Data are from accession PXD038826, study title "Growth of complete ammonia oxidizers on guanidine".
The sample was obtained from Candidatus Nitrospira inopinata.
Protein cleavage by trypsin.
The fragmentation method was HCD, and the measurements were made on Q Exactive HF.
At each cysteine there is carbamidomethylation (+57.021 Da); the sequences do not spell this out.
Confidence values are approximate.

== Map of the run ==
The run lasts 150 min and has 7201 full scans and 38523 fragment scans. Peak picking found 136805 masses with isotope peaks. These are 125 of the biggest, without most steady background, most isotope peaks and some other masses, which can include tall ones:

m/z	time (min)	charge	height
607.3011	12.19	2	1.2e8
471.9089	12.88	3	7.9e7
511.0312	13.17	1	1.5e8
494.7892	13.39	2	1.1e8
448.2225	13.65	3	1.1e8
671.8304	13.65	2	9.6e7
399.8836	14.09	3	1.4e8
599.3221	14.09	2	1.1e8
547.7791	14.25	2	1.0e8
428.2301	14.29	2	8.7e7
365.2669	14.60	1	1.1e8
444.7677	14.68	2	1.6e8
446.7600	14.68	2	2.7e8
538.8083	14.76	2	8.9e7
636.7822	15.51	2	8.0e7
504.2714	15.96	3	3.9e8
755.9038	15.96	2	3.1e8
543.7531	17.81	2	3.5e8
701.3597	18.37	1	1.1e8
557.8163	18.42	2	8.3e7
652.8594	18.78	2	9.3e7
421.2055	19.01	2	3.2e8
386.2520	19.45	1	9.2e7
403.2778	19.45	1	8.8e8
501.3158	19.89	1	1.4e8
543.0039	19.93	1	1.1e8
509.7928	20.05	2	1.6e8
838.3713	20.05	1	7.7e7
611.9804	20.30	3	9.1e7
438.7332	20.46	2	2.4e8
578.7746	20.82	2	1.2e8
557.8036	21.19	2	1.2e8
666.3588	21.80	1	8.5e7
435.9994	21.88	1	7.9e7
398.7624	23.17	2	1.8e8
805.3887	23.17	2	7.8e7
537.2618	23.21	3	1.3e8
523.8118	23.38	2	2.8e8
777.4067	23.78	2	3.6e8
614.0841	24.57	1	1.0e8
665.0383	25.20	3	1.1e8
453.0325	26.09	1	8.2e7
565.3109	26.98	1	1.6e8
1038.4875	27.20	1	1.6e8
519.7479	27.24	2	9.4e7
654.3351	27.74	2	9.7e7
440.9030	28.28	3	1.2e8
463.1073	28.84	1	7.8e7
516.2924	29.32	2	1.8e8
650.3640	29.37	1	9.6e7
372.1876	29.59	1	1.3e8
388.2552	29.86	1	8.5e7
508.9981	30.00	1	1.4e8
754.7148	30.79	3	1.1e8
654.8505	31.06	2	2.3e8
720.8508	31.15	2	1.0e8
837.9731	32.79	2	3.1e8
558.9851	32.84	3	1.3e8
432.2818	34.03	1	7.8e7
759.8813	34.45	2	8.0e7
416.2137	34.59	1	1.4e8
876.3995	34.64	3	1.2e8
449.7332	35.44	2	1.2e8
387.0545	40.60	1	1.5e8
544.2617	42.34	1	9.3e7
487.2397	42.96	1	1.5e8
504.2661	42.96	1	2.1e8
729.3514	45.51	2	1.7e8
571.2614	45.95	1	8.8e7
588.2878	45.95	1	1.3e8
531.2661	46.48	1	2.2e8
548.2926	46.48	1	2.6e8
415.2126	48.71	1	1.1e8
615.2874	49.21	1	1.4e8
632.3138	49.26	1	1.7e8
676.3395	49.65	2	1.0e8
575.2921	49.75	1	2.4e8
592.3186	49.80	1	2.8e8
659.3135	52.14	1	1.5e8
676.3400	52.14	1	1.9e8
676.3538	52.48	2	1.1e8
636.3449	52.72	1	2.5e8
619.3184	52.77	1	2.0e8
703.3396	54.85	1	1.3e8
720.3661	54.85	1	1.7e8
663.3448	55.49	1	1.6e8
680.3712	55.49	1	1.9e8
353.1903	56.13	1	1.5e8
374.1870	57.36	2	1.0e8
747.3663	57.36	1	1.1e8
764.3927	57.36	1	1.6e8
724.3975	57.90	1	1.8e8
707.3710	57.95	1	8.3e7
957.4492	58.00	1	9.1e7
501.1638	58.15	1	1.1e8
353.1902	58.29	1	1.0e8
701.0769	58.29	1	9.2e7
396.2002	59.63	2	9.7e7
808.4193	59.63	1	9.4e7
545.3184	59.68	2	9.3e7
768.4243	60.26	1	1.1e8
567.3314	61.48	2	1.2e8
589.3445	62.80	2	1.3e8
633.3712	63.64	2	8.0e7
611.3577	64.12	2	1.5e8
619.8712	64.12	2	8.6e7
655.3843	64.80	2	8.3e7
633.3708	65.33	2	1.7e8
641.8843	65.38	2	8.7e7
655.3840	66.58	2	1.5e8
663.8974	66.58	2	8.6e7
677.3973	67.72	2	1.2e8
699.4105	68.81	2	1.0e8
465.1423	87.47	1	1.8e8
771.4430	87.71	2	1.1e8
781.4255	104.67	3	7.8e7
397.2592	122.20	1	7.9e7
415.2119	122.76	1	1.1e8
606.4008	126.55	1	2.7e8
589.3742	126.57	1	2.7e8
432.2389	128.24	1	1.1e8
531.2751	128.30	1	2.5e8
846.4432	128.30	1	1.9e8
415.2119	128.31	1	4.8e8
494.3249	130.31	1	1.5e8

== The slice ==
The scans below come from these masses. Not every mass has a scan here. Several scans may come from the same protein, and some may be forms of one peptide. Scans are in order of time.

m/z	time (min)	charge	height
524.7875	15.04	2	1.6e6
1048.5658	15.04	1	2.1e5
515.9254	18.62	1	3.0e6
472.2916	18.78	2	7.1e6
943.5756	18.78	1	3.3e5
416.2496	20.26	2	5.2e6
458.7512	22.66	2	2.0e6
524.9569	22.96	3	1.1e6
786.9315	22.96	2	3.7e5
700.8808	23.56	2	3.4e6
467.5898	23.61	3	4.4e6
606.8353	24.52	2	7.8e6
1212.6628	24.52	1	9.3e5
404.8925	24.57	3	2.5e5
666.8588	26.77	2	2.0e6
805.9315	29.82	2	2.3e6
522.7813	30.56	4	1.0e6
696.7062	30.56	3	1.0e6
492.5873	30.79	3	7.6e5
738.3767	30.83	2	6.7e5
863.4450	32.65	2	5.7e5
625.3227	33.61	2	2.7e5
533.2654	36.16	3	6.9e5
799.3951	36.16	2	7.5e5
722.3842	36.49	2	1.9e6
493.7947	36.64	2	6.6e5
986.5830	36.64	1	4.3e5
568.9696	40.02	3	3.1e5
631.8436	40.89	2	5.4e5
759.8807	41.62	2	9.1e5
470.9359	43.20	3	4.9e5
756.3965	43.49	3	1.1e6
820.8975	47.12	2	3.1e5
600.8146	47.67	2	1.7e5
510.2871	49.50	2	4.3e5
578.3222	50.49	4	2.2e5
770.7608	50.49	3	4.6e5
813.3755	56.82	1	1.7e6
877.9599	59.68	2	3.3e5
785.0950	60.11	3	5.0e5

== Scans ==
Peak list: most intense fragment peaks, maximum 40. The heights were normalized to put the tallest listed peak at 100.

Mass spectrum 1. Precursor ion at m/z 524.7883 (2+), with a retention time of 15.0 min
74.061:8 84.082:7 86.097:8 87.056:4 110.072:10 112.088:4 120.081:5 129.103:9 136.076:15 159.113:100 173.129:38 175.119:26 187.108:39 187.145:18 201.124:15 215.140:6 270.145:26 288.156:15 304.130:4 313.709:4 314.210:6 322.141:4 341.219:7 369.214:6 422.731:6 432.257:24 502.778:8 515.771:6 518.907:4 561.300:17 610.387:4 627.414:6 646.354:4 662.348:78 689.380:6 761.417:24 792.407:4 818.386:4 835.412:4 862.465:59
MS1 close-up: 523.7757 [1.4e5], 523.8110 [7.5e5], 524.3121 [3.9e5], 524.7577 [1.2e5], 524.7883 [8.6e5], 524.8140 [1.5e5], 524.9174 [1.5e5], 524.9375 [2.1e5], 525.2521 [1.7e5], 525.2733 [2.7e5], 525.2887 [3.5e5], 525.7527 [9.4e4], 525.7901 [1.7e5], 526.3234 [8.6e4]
Fragment annotation: y1 +R = 175.119, y4 +GTV = 432.257, y5 +E = 561.300, y6 +T = 662.348, y7 +V = 761.417, y8 +T = 862.465, b2 +SV = 187.108, b3 +T = 288.156, y8-H2O 2+ = 422.731, b3-H2O = 270.145, b4-H2O = 369.214, a2 = 159.113, internal VT-CO = 173.129, internal VT = 201.124, imm(T) = 74.061, imm(R-NH3) = 112.088
Rank 1: SVTVTEGTVR [very strong]

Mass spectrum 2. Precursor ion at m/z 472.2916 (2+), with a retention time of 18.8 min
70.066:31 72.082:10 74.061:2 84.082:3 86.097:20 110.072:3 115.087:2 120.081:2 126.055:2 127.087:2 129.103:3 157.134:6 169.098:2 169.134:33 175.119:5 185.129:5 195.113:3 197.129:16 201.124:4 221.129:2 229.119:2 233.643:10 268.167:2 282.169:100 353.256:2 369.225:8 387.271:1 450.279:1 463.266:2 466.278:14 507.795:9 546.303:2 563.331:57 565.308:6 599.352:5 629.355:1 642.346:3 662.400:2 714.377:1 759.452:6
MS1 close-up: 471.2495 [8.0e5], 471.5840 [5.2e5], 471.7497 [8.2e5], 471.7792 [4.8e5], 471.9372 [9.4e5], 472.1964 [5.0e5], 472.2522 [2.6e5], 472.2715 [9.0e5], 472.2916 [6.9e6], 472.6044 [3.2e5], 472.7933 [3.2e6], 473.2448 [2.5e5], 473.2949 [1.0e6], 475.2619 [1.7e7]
Fragment annotation: y1 +R = 175.119, y3 +PP = 369.225, y4 +P = 466.278, y4 2+ = 233.643, y5 +P = 563.331, y5 2+ = 282.169, y6 +V = 662.400, y7 +P = 759.452, b2 +LA = 185.129, y5-NH3 = 546.303, a2 = 157.134, internal AP = 169.098, internal PV-CO = 169.134, internal PP = 195.113, internal PV = 197.129, internal APV = 268.167, imm(P) = 70.066, imm(V) = 72.082, imm(L/I) = 86.097
Rank 1: LAPVPPPPR [very strong]

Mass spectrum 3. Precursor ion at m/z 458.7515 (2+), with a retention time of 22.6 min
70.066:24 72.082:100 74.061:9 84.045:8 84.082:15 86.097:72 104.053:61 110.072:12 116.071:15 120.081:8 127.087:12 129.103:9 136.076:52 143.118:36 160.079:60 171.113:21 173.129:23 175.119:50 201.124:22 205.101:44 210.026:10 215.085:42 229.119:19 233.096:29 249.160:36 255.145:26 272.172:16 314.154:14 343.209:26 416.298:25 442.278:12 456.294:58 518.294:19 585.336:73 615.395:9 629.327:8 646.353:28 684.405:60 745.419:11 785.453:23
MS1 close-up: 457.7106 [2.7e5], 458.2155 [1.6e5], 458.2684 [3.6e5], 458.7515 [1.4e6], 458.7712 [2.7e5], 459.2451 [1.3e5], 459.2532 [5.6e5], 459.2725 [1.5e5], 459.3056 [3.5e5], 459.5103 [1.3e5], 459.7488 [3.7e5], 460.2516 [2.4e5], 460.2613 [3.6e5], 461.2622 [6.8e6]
Fragment annotation: y1 +R = 175.119, y2 +P = 272.172, y3 +A = 343.209, y4 +I = 456.294, y5 +E = 585.336, y6 +V = 684.405, y7 +T = 785.453, b2 +MT = 233.096, y2-NH3 = 255.145, b2-H2O = 215.085, b3-H2O = 314.154, a2 = 205.101, internal TV-CO = 173.129, internal TV = 201.124, internal VE = 229.119, imm(P) = 70.066, imm(V) = 72.082, imm(T) = 74.061, imm(E-H2O) = 84.045, imm(L/I) = 86.097, imm(M) = 104.053
Rank 1: MTVEIAPR [very strong]

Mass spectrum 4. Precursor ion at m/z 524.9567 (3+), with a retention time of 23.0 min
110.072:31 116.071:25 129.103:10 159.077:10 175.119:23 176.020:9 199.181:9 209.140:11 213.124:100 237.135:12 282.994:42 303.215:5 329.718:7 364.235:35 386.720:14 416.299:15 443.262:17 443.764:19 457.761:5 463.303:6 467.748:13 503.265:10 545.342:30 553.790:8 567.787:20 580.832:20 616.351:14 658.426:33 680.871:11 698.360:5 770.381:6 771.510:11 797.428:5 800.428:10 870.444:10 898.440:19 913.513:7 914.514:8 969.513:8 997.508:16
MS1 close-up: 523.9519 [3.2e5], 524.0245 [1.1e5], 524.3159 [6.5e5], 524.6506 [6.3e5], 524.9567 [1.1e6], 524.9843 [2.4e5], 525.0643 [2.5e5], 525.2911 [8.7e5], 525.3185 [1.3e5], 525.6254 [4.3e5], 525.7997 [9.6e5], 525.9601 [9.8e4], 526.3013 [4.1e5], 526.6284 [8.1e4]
Fragment annotation: y1 +P = 116.071, y2 +P = 213.124, b3 +LLH = 364.235, b4 +V = 463.303, b10 2+ = 580.832, b11 2+ +A = 616.351, b12 2+ +E = 680.871, a2 = 199.181, imm(H) = 110.072
Rank 1: LLHVQAVRQDAEPP [strong]

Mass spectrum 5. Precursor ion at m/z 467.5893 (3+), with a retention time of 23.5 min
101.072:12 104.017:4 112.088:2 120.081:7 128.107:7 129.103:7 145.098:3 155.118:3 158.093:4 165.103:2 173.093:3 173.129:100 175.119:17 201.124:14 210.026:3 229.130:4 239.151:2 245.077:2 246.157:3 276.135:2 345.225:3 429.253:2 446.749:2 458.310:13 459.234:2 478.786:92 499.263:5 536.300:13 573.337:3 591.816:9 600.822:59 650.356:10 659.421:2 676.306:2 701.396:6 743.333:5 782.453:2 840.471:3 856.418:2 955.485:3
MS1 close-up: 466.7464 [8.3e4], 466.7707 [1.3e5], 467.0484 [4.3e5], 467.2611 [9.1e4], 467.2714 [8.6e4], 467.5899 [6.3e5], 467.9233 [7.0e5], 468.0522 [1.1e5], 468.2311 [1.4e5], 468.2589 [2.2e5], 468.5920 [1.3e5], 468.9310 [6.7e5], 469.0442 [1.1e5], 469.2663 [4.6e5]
Fragment annotation: y1 +R = 175.119, y2 +A = 246.157, y3 +V = 345.225, y4 +L = 458.310, y5 +D = 573.337, y6 +Q = 701.396, y7 2+ +R = 429.253, y8 2+ +V = 478.786, y9 2+ +D = 536.300, y10 2+ +E = 600.822, y11 2+ +V = 650.356, b2 +TV = 201.124, y1-NH3 = 158.093, y2-NH3 = 229.130, y7-NH3 = 840.471, y10-H2O 2+ = 591.816, a2 = 173.129, internal ED = 245.077, internal DVRQ = 499.263, imm(Q) = 101.072, imm(R-NH3) = 112.088
Rank 1: TVEDVRQDLVAR [very strong]

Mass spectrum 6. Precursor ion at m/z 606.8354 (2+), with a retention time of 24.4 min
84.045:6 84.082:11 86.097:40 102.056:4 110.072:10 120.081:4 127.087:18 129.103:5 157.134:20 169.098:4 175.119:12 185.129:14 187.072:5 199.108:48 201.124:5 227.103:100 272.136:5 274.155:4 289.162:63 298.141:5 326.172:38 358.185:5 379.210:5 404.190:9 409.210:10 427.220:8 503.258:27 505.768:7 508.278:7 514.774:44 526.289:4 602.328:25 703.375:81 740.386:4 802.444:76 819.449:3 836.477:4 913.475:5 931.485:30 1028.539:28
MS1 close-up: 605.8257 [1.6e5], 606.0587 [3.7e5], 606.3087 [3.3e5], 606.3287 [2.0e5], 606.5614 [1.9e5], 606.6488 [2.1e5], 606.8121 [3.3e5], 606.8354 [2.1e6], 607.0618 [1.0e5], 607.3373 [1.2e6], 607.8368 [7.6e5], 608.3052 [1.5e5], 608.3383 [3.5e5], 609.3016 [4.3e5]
Fragment annotation: y1 +R = 175.119, y2 +N = 289.162, y3 +D = 404.190, y4 +V = 503.258, y5 +V = 602.328, y6 +T = 703.375, y7 +V = 802.444, y8 +E = 931.485, y9 +P = 1028.539, y9 2+ = 514.774, b2 +IA = 185.129, y2-NH3 = 272.136, y8-H2O = 913.475, y9-H2O 2+ = 505.768, a2 = 157.134, internal AP = 169.098, internal PE-CO = 199.108, internal VT = 201.124, internal PE = 227.103, internal APE = 298.141, internal PEV = 326.172, internal PEVT = 427.220, internal PEVTV = 526.289, imm(E-H2O) = 84.045, imm(L/I) = 86.097, imm(E) = 102.056
Rank 1: IAPEVTVVDNR [very strong]

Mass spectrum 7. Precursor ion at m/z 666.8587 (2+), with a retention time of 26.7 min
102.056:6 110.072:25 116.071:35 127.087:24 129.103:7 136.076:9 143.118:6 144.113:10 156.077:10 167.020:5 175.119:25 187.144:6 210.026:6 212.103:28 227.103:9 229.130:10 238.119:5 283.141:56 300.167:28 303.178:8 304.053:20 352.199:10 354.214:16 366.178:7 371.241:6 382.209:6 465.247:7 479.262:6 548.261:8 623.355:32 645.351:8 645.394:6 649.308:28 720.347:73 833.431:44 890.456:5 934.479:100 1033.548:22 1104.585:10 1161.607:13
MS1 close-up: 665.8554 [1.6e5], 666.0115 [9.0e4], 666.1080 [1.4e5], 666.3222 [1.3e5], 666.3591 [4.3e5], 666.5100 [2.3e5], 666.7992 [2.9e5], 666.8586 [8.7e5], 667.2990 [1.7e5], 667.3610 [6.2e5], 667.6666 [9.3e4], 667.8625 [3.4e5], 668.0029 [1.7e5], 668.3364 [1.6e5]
Fragment annotation: y1 +R = 175.119, y3 +AG = 303.178, y5 +NM = 548.261, y6 +T = 649.308, y7 +A = 720.347, y8 +I = 833.431, y9 +T = 934.479, y10 +V = 1033.548, y11 +A = 1104.585, y12 +G = 1161.607, b2 +(+43.01)-KG = 229.130, b3 +A = 300.167, b2-NH3 = 212.103, b3-NH3 = 283.141, b4-NH3 = 382.209, a1 = 144.113
Rank 1: (+43.01)-KGAVTIATNMAGR [weak]; else K(+43.01)GAVTIATNMAGR [very weak]
The doubt is over which residue is modified.

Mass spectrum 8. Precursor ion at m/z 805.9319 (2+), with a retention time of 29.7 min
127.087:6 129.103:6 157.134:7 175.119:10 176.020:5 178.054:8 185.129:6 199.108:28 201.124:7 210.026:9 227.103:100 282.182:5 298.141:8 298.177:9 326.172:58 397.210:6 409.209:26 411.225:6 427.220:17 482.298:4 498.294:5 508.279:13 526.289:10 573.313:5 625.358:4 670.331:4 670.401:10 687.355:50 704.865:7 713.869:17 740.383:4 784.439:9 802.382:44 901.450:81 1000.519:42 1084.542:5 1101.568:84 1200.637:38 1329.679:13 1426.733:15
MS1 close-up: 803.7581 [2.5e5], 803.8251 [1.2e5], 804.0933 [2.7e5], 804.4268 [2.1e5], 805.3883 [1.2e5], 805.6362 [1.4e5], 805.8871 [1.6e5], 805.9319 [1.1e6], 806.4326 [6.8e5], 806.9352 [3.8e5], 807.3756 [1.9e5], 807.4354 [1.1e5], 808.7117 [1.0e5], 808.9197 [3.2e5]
Compared with scan 6, the neutral mass is about 398.19 Da heavier. The peaks in common include that scan's b2. Moved by the same mass: that scan's y1 to 573.313 (y6 here), y2 to 687.355 (y7 here), y3 to 802.382 (y8 here), y4 to 901.450 (y9 here), y5 to 1000.519 (y10 here).
Fragment annotation: y6 = 573.313, y7 +N = 687.355, y8 +D = 802.382, y9 +V = 901.450, y10 +V = 1000.519, y11 +T = 1101.568, y12 +V = 1200.637, y13 +E = 1329.679, y14 +P = 1426.733, y14 2+ = 713.869, b2 +IA = 185.129, b3 +P = 282.182, b4 +E = 411.225, y7-NH3 = 670.331, y11-NH3 = 1084.542, y14-H2O 2+ = 704.865, y15-H2O 2+ = 740.383, a2 = 157.134, internal PE-CO = 199.108, internal VT = 201.124, internal PE = 227.103, internal APE = 298.141, internal PEV = 326.172, internal APEV = 397.210, internal PEVT = 427.220, internal PEVTV = 526.289, internal PEVTVV = 625.358
Rank 1: IAPEVTVVDNRQGGGV [very strong]

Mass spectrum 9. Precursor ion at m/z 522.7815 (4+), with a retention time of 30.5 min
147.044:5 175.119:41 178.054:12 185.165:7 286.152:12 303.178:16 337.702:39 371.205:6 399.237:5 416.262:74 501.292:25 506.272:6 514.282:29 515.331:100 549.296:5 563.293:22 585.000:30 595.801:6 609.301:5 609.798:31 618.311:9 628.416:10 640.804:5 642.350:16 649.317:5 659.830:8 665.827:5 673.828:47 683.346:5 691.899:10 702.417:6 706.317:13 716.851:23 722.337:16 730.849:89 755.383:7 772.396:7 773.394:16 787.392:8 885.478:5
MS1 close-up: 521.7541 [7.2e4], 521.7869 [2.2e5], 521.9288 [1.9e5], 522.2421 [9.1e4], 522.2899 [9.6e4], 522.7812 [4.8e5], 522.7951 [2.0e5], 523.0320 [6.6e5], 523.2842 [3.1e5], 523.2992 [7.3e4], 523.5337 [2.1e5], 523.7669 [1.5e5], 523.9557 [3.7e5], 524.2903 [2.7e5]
Fragment annotation: y1 +R = 175.119, y2 +Q = 303.178, y3 +L = 416.262, y4 +V = 515.331, y5 +I = 628.416, y12 2+ = 691.899, y15 3+ +VRN(+0.98) = 585.000, y17 3+ +GD = 642.350, b6 = 706.317, b11 2+ = 609.798, b12 2+ +Q = 673.828, b13 2+ +N = 730.849, b14 2+ +I = 787.392, y2-NH3 = 286.152, y3-NH3 = 399.237, b13-NH3 2+ = 722.337, internal DVR = 371.205
Rank 1: YGDVRN(+0.98)GRGLEQNIVLQR [strong]

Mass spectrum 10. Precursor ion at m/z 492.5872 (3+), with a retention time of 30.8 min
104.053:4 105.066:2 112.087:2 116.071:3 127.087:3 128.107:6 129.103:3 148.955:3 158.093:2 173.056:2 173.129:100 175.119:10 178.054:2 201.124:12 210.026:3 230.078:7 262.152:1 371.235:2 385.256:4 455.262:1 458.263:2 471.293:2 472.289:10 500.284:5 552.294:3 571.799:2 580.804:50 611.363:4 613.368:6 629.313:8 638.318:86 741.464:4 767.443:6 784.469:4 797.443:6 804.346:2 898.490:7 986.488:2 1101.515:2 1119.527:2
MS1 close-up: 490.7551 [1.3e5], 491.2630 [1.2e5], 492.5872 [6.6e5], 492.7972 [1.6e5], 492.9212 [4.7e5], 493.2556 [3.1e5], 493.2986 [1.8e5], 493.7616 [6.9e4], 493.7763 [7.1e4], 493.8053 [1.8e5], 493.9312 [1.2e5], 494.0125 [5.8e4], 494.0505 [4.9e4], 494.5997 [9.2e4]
Fragment annotation: y1 +R = 175.119, y2 +S = 262.152, y4 +PI = 472.289, y7 2+ +TWR = 458.263, y9 2+ +GM = 552.294, y10 2+ +G = 580.804, y11 2+ +D = 638.318, b2 +SI = 201.124, b10 = 1101.515, y1-NH3 = 158.093, y4-NH3 = 455.262, y5-NH3 = 611.363, y6-NH3 = 797.443, y7-NH3 = 898.490, y10-H2O 2+ = 571.799, y11-H2O 2+ = 629.313, a2 = 173.129, internal DG = 173.056, internal DGG = 230.078, imm(M) = 104.053, imm(R-NH3) = 112.087
Rank 1: SIDGGMTWRPISR [very strong]

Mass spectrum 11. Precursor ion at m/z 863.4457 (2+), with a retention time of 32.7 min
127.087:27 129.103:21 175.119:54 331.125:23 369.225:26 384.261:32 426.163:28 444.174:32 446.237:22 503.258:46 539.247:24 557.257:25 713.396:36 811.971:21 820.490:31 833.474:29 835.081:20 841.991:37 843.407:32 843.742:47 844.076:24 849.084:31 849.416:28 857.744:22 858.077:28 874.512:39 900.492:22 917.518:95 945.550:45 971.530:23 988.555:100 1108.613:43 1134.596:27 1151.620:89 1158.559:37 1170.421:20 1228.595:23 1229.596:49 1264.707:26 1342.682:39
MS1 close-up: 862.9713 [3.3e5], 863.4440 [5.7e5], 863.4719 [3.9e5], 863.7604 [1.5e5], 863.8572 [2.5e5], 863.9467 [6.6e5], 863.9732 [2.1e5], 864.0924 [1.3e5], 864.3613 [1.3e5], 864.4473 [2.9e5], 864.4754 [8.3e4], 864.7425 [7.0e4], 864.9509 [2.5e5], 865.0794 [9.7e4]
Fragment annotation: y1 +R = 175.119, y9 = 917.518, y10 +A = 988.555, y11 +Y = 1151.620, y12 +L = 1264.707, y9-NH3 = 900.492, y10-NH3 = 971.530, y11-NH3 = 1134.596, b5-H2O = 444.174, b6-H2O = 557.257
Rank 1: STDGTLYAGTSGK(+43.01)GVLR [very weak]

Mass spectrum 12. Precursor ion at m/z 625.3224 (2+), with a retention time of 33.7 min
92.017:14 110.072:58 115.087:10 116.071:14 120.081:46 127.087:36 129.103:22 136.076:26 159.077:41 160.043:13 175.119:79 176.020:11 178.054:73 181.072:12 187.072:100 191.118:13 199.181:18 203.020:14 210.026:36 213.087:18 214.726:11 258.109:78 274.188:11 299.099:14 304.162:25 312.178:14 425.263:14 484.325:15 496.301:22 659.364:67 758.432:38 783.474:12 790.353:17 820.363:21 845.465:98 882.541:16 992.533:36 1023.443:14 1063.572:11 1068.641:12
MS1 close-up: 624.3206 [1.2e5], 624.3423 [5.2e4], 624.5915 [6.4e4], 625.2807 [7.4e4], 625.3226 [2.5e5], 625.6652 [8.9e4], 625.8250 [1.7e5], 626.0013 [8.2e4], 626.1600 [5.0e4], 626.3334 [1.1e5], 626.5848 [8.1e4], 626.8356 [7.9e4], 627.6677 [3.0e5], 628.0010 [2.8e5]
Fragment annotation: y1 +R = 175.119, y2 +H = 312.178, y3 +L = 425.263, y4 +A = 496.301, y5 +Y = 659.364, y6 +V = 758.432, y7 +S = 845.465, y8 +F = 992.533, y9 +A = 1063.572, b2 +DA = 187.072, b3 +A = 258.109, a2 = 159.077, imm(H) = 110.072, imm(F) = 120.081, imm(Y) = 136.076
Rank 1: DAAFSVYALHR [very strong]

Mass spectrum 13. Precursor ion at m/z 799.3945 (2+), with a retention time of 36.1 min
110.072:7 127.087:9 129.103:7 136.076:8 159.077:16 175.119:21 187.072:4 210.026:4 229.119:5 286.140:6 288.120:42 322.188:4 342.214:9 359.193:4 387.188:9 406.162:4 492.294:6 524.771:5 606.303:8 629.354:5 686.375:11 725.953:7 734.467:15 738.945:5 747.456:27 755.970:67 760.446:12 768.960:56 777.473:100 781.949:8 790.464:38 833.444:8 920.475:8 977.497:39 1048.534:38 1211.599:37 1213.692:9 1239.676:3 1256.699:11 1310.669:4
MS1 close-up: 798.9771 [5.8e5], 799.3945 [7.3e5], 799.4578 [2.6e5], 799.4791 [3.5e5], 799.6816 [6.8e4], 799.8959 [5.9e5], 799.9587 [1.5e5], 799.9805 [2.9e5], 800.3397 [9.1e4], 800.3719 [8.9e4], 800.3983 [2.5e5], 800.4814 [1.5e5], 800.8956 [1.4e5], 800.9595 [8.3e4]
Fragment annotation: y1 +R = 175.119, y2 +F = 322.188, y4 +GI = 492.294, y5 +H = 629.354, y6 +G = 686.375, y7 +F = 833.444, y8 +S = 920.475, y9 +G = 977.497, y10 +A = 1048.534, y10 2+ = 524.771, y11 +Y = 1211.599, y11 2+ = 606.303, y12 +V = 1310.669, b2 +TG = 159.077, b3 +E = 288.120, b4 +V = 387.188, a4 = 359.193, internal GE = 187.072, internal EV = 229.119, internal GEV = 286.140, imm(H) = 110.072, imm(Y) = 136.076
Rank 1: TGEVYAGSFGHGIFR [very strong]

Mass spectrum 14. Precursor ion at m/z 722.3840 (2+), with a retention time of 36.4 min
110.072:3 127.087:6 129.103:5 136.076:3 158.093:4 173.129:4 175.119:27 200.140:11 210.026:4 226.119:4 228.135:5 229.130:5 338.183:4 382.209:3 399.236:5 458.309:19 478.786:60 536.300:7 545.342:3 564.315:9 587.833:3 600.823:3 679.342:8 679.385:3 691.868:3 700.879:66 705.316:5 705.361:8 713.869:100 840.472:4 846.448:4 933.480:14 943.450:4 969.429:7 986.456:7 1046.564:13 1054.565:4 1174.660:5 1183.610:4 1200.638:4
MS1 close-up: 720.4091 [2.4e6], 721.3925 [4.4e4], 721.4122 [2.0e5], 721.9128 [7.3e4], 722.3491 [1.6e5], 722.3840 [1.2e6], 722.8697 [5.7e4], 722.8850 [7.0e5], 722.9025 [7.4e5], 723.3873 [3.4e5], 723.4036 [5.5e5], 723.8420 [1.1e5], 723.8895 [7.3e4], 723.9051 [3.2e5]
Fragment annotation: y1 +R = 175.119, y4 +LVA = 458.309, y8 2+ = 478.786, y9 2+ +D = 536.300, y10 +E = 1200.638, y10 2+ = 600.823, b8 = 986.456, y1-NH3 = 158.093, y2-NH3 = 229.130, y7-NH3 = 840.472, y9-NH3 = 1054.565, y10-NH3 = 1183.610, b2-H2O = 226.119, b8-NH3 = 969.429, parent-NH3 2+ = 713.869
Rank 1: (+43.01)-TVEDVRQDLVAR [weak]

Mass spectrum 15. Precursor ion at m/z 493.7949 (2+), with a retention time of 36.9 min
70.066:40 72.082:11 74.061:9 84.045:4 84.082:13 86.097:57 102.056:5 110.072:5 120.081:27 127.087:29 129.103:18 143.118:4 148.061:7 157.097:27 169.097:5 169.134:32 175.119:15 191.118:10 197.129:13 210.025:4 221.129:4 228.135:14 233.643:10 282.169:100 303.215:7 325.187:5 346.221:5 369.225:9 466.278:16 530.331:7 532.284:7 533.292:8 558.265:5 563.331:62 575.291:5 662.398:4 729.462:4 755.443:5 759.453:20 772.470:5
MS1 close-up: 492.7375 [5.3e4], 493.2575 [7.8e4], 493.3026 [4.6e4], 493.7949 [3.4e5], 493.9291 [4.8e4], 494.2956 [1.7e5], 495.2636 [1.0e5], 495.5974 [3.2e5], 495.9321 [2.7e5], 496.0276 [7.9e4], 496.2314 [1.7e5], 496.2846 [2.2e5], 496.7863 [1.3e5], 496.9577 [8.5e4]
Against scan 2, the neutral mass is about 43.01 Da heavier. Shared peaks include that scan's y1, y3, y4, y4 2+, y5, y5 2+, y6 and y7. Moved by the same mass: scan 2's b2 to 228.135.
Fragment annotation: y1 +R = 175.119, y3 +PP = 369.225, y4 +P = 466.278, y4 2+ = 233.643, y5 +P = 563.331, y5 2+ = 282.169, y6 +V = 662.398, y7 +P = 759.453, b1 +(+43.01)-L = 157.097, b2 +A = 228.135, b3 +P = 325.187, a1 = 129.103, internal AP = 169.097, internal PV-CO = 169.134, internal PV = 197.129, imm(P) = 70.066, imm(V) = 72.082, imm(L/I) = 86.097
Rank 1: (+43.01)-LAPVPPPPR [strong]

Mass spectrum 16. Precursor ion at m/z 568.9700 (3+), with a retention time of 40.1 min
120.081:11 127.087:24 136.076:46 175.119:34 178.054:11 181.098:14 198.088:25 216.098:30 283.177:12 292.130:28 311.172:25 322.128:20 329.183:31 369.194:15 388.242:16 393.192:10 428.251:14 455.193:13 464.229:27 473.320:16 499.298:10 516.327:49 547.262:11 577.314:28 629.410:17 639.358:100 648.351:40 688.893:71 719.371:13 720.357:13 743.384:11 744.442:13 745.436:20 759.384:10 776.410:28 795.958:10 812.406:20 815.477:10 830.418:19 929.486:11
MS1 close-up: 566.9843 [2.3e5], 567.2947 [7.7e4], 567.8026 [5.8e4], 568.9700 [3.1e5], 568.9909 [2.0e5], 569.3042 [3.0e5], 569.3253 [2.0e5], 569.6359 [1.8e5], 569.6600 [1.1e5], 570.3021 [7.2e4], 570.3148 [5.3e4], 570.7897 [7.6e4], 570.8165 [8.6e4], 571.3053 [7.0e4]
Fragment annotation: y1 +R = 175.119, y3 +MS = 393.192, y4 +A = 464.229, y5 +L = 577.314, y6 +A = 648.351, y7 +Q = 776.410, b4 = 547.262, b6 +PV = 743.384, b7 +S = 830.418, b8 +V = 929.486, y7-NH3 = 759.384, b7-H2O = 812.406, a2 = 216.098, imm(F) = 120.081
Rank 1: QDRFPVSVQALAMSR [very strong]

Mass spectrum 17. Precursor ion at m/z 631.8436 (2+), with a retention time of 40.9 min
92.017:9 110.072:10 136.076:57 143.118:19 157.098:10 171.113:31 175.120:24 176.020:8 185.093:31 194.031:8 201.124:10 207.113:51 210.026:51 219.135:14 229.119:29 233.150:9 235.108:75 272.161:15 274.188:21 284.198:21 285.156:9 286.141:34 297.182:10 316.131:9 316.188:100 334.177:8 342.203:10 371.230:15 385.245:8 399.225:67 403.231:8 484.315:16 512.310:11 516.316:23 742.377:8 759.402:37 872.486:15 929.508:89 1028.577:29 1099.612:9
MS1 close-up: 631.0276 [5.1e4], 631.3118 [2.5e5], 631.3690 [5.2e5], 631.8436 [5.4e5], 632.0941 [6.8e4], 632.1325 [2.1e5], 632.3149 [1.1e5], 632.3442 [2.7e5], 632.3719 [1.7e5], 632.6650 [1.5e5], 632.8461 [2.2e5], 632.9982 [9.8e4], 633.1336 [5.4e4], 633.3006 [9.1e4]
Fragment annotation: y1 +R = 175.120, y2 +V = 274.188, y3 +E = 403.231, y4 +I = 516.316, y6 +QD = 759.402, y7 +L = 872.486, y8 +G = 929.508, y9 +V = 1028.577, y10 +A = 1099.612, b2 +YA = 235.108, b3 +V = 334.177, y6-NH3 = 742.377, a2 = 207.113, internal AV-CO = 143.118, internal VG = 157.098, internal AV = 171.113, internal DI-CO = 201.124, internal DI = 229.119, internal IEV = 342.203, imm(Y) = 136.076
Rank 1: YAVGLQDIEVR [very strong]

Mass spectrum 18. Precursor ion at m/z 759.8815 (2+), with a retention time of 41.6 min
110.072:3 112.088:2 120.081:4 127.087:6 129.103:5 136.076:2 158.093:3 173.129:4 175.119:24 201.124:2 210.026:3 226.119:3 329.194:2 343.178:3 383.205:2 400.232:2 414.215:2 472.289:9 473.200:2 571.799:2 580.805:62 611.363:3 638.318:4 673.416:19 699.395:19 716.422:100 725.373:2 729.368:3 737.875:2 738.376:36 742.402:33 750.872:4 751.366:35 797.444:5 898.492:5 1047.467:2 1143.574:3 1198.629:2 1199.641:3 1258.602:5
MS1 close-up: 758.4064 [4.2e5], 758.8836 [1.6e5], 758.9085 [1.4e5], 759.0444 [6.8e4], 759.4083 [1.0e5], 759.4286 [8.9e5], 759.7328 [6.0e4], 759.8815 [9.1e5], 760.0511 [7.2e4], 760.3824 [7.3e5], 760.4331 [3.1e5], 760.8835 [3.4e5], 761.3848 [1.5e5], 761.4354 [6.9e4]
Fragment annotation: y1 +R = 175.119, y4 +PIS = 472.289, y10 2+ = 580.805, y11 2+ +D = 638.318, b5 = 473.200, b9 = 1047.467, y1-NH3 = 158.093, y5-NH3 = 611.363, y6-NH3 = 797.444, y7-NH3 = 898.492, y10-NH3 = 1143.574, y10-H2O 2+ = 571.799, y11-NH3 = 1258.602, b2-H2O = 226.119, parent-H2O 2+ = 750.872, parent-NH3 2+ = 751.366, imm(R-NH3) = 112.088
Rank 1: (+43.01)-SIDGGMTWRPISR [weak]

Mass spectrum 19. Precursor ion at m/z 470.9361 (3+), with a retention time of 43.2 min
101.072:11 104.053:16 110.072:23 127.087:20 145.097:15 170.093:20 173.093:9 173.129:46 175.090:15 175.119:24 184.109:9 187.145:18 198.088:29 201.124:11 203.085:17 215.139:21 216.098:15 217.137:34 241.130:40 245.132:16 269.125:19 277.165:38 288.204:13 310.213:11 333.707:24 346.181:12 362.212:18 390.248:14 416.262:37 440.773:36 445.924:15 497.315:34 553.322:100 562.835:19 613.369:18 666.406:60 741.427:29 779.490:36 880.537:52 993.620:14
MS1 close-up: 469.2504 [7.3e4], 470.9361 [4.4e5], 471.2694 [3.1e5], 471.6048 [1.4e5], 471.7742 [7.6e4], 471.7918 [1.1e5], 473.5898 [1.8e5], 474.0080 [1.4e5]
Fragment annotation: y1 +R = 175.119, y2 +L = 288.204, y3 +Q = 416.262, y4 +H = 553.322, y4 2+ = 277.165, y5 +L = 666.406, y5 2+ = 333.707, y6 +L = 779.490, y6 2+ = 390.248, y7 +T = 880.537, y7 2+ = 440.773, y8 +L = 993.620, y8 2+ = 497.315, y9 2+ +M = 562.835, b3 +GGT = 216.098, b3-H2O = 198.088, b4-H2O = 269.125, internal TA-CO = 145.097, internal TA = 173.093, internal AM-CO = 175.090, internal LT-CO = 187.145, internal AM = 203.085, internal LT = 215.139, internal ML-CO = 217.137, internal ML = 245.132, internal MLT = 346.181, imm(Q) = 101.072, imm(M) = 104.053, imm(H) = 110.072
Rank 1: GGTAMLTLLHQLR [very strong]

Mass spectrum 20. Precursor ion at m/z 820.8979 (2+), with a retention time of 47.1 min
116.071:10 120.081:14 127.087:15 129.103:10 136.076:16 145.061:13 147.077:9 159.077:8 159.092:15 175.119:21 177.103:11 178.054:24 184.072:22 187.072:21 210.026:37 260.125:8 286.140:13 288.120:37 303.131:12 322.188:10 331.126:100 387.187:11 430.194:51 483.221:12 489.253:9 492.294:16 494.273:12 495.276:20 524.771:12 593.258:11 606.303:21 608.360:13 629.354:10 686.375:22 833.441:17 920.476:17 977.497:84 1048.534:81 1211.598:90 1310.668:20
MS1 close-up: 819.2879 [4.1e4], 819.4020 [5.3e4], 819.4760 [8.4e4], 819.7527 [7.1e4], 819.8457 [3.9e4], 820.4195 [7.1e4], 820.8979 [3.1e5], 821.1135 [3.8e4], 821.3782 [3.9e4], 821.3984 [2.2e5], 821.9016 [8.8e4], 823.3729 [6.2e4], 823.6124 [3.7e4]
Against scan 13, this peptide measures about 43.01 Da heavier. Recurring here: scan 13's y7, y8, y9, y10, y10 2+, y11, y11 2+ and y12. Shifted by that mass: scan 13's b3 to 331.126, b4 to 430.194.
Fragment annotation: y1 +R = 175.119, y2 +F = 322.188, y4 +GI = 492.294, y5 +H = 629.354, y6 +G = 686.375, y7 +F = 833.441, y8 +S = 920.476, y9 +G = 977.497, y9 2+ = 489.253, y10 +A = 1048.534, y10 2+ = 524.771, y11 +Y = 1211.598, y11 2+ = 606.303, y12 +V = 1310.668, b1 +(+43.01)-T = 145.061, b3 +GE = 331.126, b4 +V = 430.194, b5 +Y = 593.258, b2-H2O = 184.072, a3 = 303.131, internal GE-CO = 159.077, internal GE = 187.072, internal GEV = 286.140, imm(F) = 120.081, imm(Y) = 136.076
Rank 1: (+43.01)-TGEVYAGSFGHGIFR [strong]

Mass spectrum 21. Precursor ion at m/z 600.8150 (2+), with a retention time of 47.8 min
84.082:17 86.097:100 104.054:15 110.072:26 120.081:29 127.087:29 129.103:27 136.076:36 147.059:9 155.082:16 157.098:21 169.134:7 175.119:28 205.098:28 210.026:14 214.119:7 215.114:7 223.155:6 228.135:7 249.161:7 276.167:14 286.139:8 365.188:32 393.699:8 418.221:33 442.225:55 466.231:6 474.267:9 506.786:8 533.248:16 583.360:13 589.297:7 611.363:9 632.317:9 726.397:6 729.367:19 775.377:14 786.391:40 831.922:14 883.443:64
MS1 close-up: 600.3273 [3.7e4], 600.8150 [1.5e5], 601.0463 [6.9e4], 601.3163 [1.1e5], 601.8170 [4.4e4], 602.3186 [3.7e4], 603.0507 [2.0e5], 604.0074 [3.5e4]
Fragment annotation: y1 +R = 175.119, y3 +GW = 418.221, y4 +D = 533.248, y5 +V = 632.317, y6 +P = 729.367, y6 2+ = 365.188, y7 +G = 786.391, y7 2+ = 393.699, y8 +P = 883.443, y8 2+ = 442.225, b2 +FG = 205.098, internal PG-CO = 127.087, internal PG = 155.082, internal PGPVD = 466.231, imm(L/I) = 86.097, imm(F) = 120.081
Rank 1: FGLPGPVDGWR [very strong]

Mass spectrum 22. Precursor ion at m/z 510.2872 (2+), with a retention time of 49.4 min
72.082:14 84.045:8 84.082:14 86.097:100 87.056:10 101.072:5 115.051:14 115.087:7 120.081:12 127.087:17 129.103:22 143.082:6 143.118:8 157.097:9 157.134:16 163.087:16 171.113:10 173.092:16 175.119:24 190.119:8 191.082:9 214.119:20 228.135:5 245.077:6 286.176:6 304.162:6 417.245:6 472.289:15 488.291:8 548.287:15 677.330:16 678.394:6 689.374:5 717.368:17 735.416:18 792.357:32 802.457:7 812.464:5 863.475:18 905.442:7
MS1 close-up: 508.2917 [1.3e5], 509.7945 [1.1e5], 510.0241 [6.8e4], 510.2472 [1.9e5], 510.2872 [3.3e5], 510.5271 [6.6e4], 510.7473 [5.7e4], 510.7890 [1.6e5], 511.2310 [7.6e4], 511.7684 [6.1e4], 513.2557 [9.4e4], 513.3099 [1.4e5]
Fragment annotation: y1 +R = 175.119, y6 = 678.394, y7 +G = 735.416, y9 +GA = 863.475, b1 +(+43.01)-L = 157.097, b2 +G = 214.119, a1 = 129.103, internal GGL = 228.135, imm(L/I) = 86.097
Rank 1: (+43.01)-LGAGGGLLYR [strong]

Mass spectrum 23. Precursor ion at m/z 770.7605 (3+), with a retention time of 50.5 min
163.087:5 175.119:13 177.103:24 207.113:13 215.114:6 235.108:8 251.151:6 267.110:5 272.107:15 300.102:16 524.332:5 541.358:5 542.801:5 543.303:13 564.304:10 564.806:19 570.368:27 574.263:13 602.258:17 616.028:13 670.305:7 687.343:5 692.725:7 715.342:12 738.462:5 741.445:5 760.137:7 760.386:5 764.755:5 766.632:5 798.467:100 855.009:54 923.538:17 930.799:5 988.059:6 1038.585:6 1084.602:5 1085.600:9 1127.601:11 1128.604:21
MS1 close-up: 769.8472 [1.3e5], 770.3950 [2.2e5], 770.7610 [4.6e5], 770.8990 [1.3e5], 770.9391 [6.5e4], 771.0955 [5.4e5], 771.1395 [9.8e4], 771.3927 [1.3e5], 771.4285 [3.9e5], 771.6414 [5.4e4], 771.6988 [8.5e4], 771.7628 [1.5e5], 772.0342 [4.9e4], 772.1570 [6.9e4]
Fragment annotation: y1 +R = 175.119, y4 +PLR = 541.358, y10 2+ = 570.368, y14 2+ = 741.445, y16 2+ +GG = 798.467, y17 2+ +L = 855.009, y18 2+ +H = 923.538, y19 2+ +E = 988.059, y20 2+ +T = 1038.585, y20 3+ = 692.725, b2 +SF = 235.108, b5 +TEH = 602.258, b6 +L = 715.342, y4-NH3 = 524.332, y6-NH3 = 738.462, a2 = 207.113, a5 = 574.263, a6 = 687.343, parent-H2O 3+ = 764.755, internal HL = 251.151, internal EH = 267.110
Rank 1: SFTEHLGGGGLDASLLTLPLRR [strong]

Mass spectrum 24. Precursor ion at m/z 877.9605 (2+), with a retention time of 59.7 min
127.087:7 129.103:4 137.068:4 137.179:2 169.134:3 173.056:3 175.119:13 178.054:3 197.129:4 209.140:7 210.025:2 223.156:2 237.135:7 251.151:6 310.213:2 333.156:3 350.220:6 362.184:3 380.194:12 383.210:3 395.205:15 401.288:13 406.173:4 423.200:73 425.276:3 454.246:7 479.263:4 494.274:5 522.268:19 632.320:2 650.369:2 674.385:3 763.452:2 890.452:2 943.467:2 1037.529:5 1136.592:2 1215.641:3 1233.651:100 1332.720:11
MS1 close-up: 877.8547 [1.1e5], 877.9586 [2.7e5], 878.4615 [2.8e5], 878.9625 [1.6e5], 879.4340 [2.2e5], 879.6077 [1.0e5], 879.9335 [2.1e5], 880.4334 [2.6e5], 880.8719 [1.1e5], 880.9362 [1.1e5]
Fragment annotation: y1 +R = 175.119, y3 +LL = 401.288, y6 +SAD = 674.385, y8 +SE = 890.452, y9 +F = 1037.529, y10 +V = 1136.592, y11 +P = 1233.651, y12 +V = 1332.720, b1 +(+43.01)-E = 173.056, b3 +LH = 423.200, b4 +V = 522.268, y11-H2O = 1215.641, a3 = 395.205, a4 = 494.274, internal VP-CO = 169.134, internal VP = 197.129, internal HV-CO = 209.140, internal LH-CO = 223.156, internal HV = 237.135, internal LH = 251.151, internal LHV = 350.220
Rank 1: (+43.01)-ELHVPVFSESADLLR [strong]

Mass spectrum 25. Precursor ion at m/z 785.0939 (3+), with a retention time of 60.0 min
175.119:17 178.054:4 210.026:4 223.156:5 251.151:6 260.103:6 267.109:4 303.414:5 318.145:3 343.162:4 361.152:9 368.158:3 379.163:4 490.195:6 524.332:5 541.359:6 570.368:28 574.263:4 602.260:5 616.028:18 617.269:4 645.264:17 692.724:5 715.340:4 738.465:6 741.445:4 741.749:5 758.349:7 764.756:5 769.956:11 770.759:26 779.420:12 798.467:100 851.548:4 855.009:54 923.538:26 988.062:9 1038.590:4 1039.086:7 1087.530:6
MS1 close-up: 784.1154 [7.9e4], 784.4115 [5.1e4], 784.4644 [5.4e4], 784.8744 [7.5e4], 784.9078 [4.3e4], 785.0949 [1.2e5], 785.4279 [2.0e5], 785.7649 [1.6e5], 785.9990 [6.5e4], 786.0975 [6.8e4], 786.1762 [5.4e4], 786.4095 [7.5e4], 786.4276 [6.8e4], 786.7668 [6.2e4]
Fragment annotation: y1 +R = 175.119, y4 +PLR = 541.359, y10 2+ = 570.368, y14 2+ = 741.445, y15 2+ +G = 769.956, y16 2+ +G = 798.467, y17 2+ +L = 855.009, y18 2+ +H = 923.538, y19 2+ +E = 988.062, y20 2+ +T = 1038.590, y20 3+ = 692.724, y21 3+ +F = 741.749, b3 +(+43.01)-SFT = 379.163, b5 +EH = 645.264, b6 +L = 758.349, y4-NH3 = 524.332, y6-NH3 = 738.465, y7-NH3 = 851.548, b2-H2O = 260.103, b3-H2O = 361.152, b4-H2O = 490.195, a5 = 617.269, parent-NH3 3+ = 779.420, internal HL-CO = 223.156, internal HL = 251.151, internal EH = 267.109, internal GGLD = 343.162, internal TEH = 368.158, y20 2+ 13C = 1039.086
Rank 1: (+43.01)-SFTEHLGGGGLDASLLTLPLRR [weak]

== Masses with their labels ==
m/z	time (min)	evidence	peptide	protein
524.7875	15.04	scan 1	SVTVTEGTVR	Glucoamylase (A0A0S4KMG9)
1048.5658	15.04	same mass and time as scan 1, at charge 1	SVTVTEGTVR	Glucoamylase (A0A0S4KMG9)
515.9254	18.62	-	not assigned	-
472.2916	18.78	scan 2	LAPVPPPPR	DUF2589 domain-containing protein (A0A0S4KUK3)
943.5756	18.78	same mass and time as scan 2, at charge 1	LAPVPPPPR	DUF2589 domain-containing protein (A0A0S4KUK3)
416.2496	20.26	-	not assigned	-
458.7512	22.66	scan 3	MTVEIAPR	Glucoamylase (A0A0S4KMG9)
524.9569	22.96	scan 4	LLHVQAVRQDAEPP	secA
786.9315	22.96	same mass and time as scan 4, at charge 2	LLHVQAVRQDAEPP	secA
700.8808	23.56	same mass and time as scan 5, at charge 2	TVEDVRQDLVAR	Uncharacterized protein (A0A0S4KPX6)
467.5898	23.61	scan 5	TVEDVRQDLVAR	Uncharacterized protein (A0A0S4KPX6)
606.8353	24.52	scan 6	IAPEVTVVDNR	DUF2589 domain-containing protein (A0A0S4KUK3)
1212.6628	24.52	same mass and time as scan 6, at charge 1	IAPEVTVVDNR	DUF2589 domain-containing protein (A0A0S4KUK3)
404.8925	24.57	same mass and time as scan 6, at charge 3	IAPEVTVVDNR	DUF2589 domain-containing protein (A0A0S4KUK3)
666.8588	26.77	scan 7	(+43.01)-KGAVTIATNMAGR (site uncertain)	secA
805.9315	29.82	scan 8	IAPEVTVVDNRQGGGV	DUF2589 domain-containing protein (A0A0S4KUK3)
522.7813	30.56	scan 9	YGDVRN(+0.98)GRGLEQNIVLQR	Uncharacterized protein (A0A0S4KPX6)
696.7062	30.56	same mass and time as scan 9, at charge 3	YGDVRN(+0.98)GRGLEQNIVLQR	Uncharacterized protein (A0A0S4KPX6)
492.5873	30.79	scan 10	SIDGGMTWRPISR	Photosynthesis system II assembly factor Ycf48/Hcf136-like domain-containing protein (A0A0S4KX13)
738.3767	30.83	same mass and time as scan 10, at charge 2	SIDGGMTWRPISR	Photosynthesis system II assembly factor Ycf48/Hcf136-like domain-containing protein (A0A0S4KX13)
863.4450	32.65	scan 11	STDGTLYAGTSGK(+43.01)GVLR (only a guess)	Photosynthesis system II assembly factor Ycf48/Hcf136-like domain-containing protein (A0A0S4KX13), if the peptide is right
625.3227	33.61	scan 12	DAAFSVYALHR	Glucoamylase (A0A0S4KMG9)
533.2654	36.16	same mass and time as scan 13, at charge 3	TGEVYAGSFGHGIFR	Photosynthesis system II assembly factor Ycf48/Hcf136-like domain-containing protein (A0A0S4KX13)
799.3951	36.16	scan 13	TGEVYAGSFGHGIFR	Photosynthesis system II assembly factor Ycf48/Hcf136-like domain-containing protein (A0A0S4KX13)
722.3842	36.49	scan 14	(+43.01)-TVEDVRQDLVAR (only a guess)	Uncharacterized protein (A0A0S4KPX6), if the peptide is right
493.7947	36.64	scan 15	(+43.01)-LAPVPPPPR	DUF2589 domain-containing protein (A0A0S4KUK3)
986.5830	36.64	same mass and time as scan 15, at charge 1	(+43.01)-LAPVPPPPR	DUF2589 domain-containing protein (A0A0S4KUK3)
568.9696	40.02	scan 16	QDRFPVSVQALAMSR	Photosynthesis system II assembly factor Ycf48/Hcf136-like domain-containing protein (A0A0S4KX13)
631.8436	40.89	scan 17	YAVGLQDIEVR	histidine kinase (A0A0S4KTM3)
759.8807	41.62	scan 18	(+43.01)-SIDGGMTWRPISR (only a guess)	Photosynthesis system II assembly factor Ycf48/Hcf136-like domain-containing protein (A0A0S4KX13), if the peptide is right
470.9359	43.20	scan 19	GGTAMLTLLHQLR	histidine kinase (A0A0S4KTM3)
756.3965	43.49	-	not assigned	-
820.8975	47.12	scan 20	(+43.01)-TGEVYAGSFGHGIFR	Photosynthesis system II assembly factor Ycf48/Hcf136-like domain-containing protein (A0A0S4KX13)
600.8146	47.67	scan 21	FGLPGPVDGWR	Glucoamylase (A0A0S4KMG9)
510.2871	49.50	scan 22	(+43.01)-LGAGGGLLYR	Glucoamylase (A0A0S4KMG9)
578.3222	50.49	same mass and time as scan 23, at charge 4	SFTEHLGGGGLDASLLTLPLRR	Glucoamylase (A0A0S4KMG9)
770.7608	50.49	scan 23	SFTEHLGGGGLDASLLTLPLRR	Glucoamylase (A0A0S4KMG9)
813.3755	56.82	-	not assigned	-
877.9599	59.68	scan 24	(+43.01)-ELHVPVFSESADLLR	histidine kinase (A0A0S4KTM3)
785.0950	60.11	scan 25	(+43.01)-SFTEHLGGGGLDASLLTLPLRR (only a guess)	Glucoamylase (A0A0S4KMG9), if the peptide is right

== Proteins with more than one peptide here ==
- Scans 1, 3, 12, 21, 22 and 23: 6 peptides of Glucoamylase (NITINOP_0669, A0A0S4KMG9, Candidatus Nitrospira). These scans cover residues 125-142, 280-290, 432-442, 463-484 and 504-513 of its 609 residues. Scan 25 may belong here too.
- Scans 2, 6, 8 and 15: 3 peptides of DUF2589 domain-containing protein (NITINOP_2017, A0A0S4KUK3, Candidatus Nitrospira). These scans cover residues 149-173 of its 173 residues.
- Scans 4 and 7: 2 peptides of Protein translocase subunit SecA (secA, A0A0S4KQK9, Candidatus Nitrospira). These scans cover residues 498-510 and 837-850 of its 907 residues.
- Scans 5 and 9: 2 peptides of Uncharacterized protein (NITINOP_0409, A0A0S4KPX6, Candidatus Nitrospira). These scans cover residues 98-109 and 187-204 of its 211 residues. Scan 14 may belong here too.
- Scans 10, 13, 16 and 20: 3 peptides of Photosynthesis system II assembly factor Ycf48/Hcf136-like domain-containing protein (NITINOP_2796, A0A0S4KX13, Candidatus Nitrospira). These scans cover residues 49-78 and 251-263 of its 358 residues. Scans 11 and 18 may belong here too.
- Scans 17, 19 and 24: 3 peptides of histidine kinase (NITINOP_1547, A0A0S4KTM3, Candidatus Nitrospira). These scans cover residues 51-63, 85-99 and 246-256 of its 382 residues.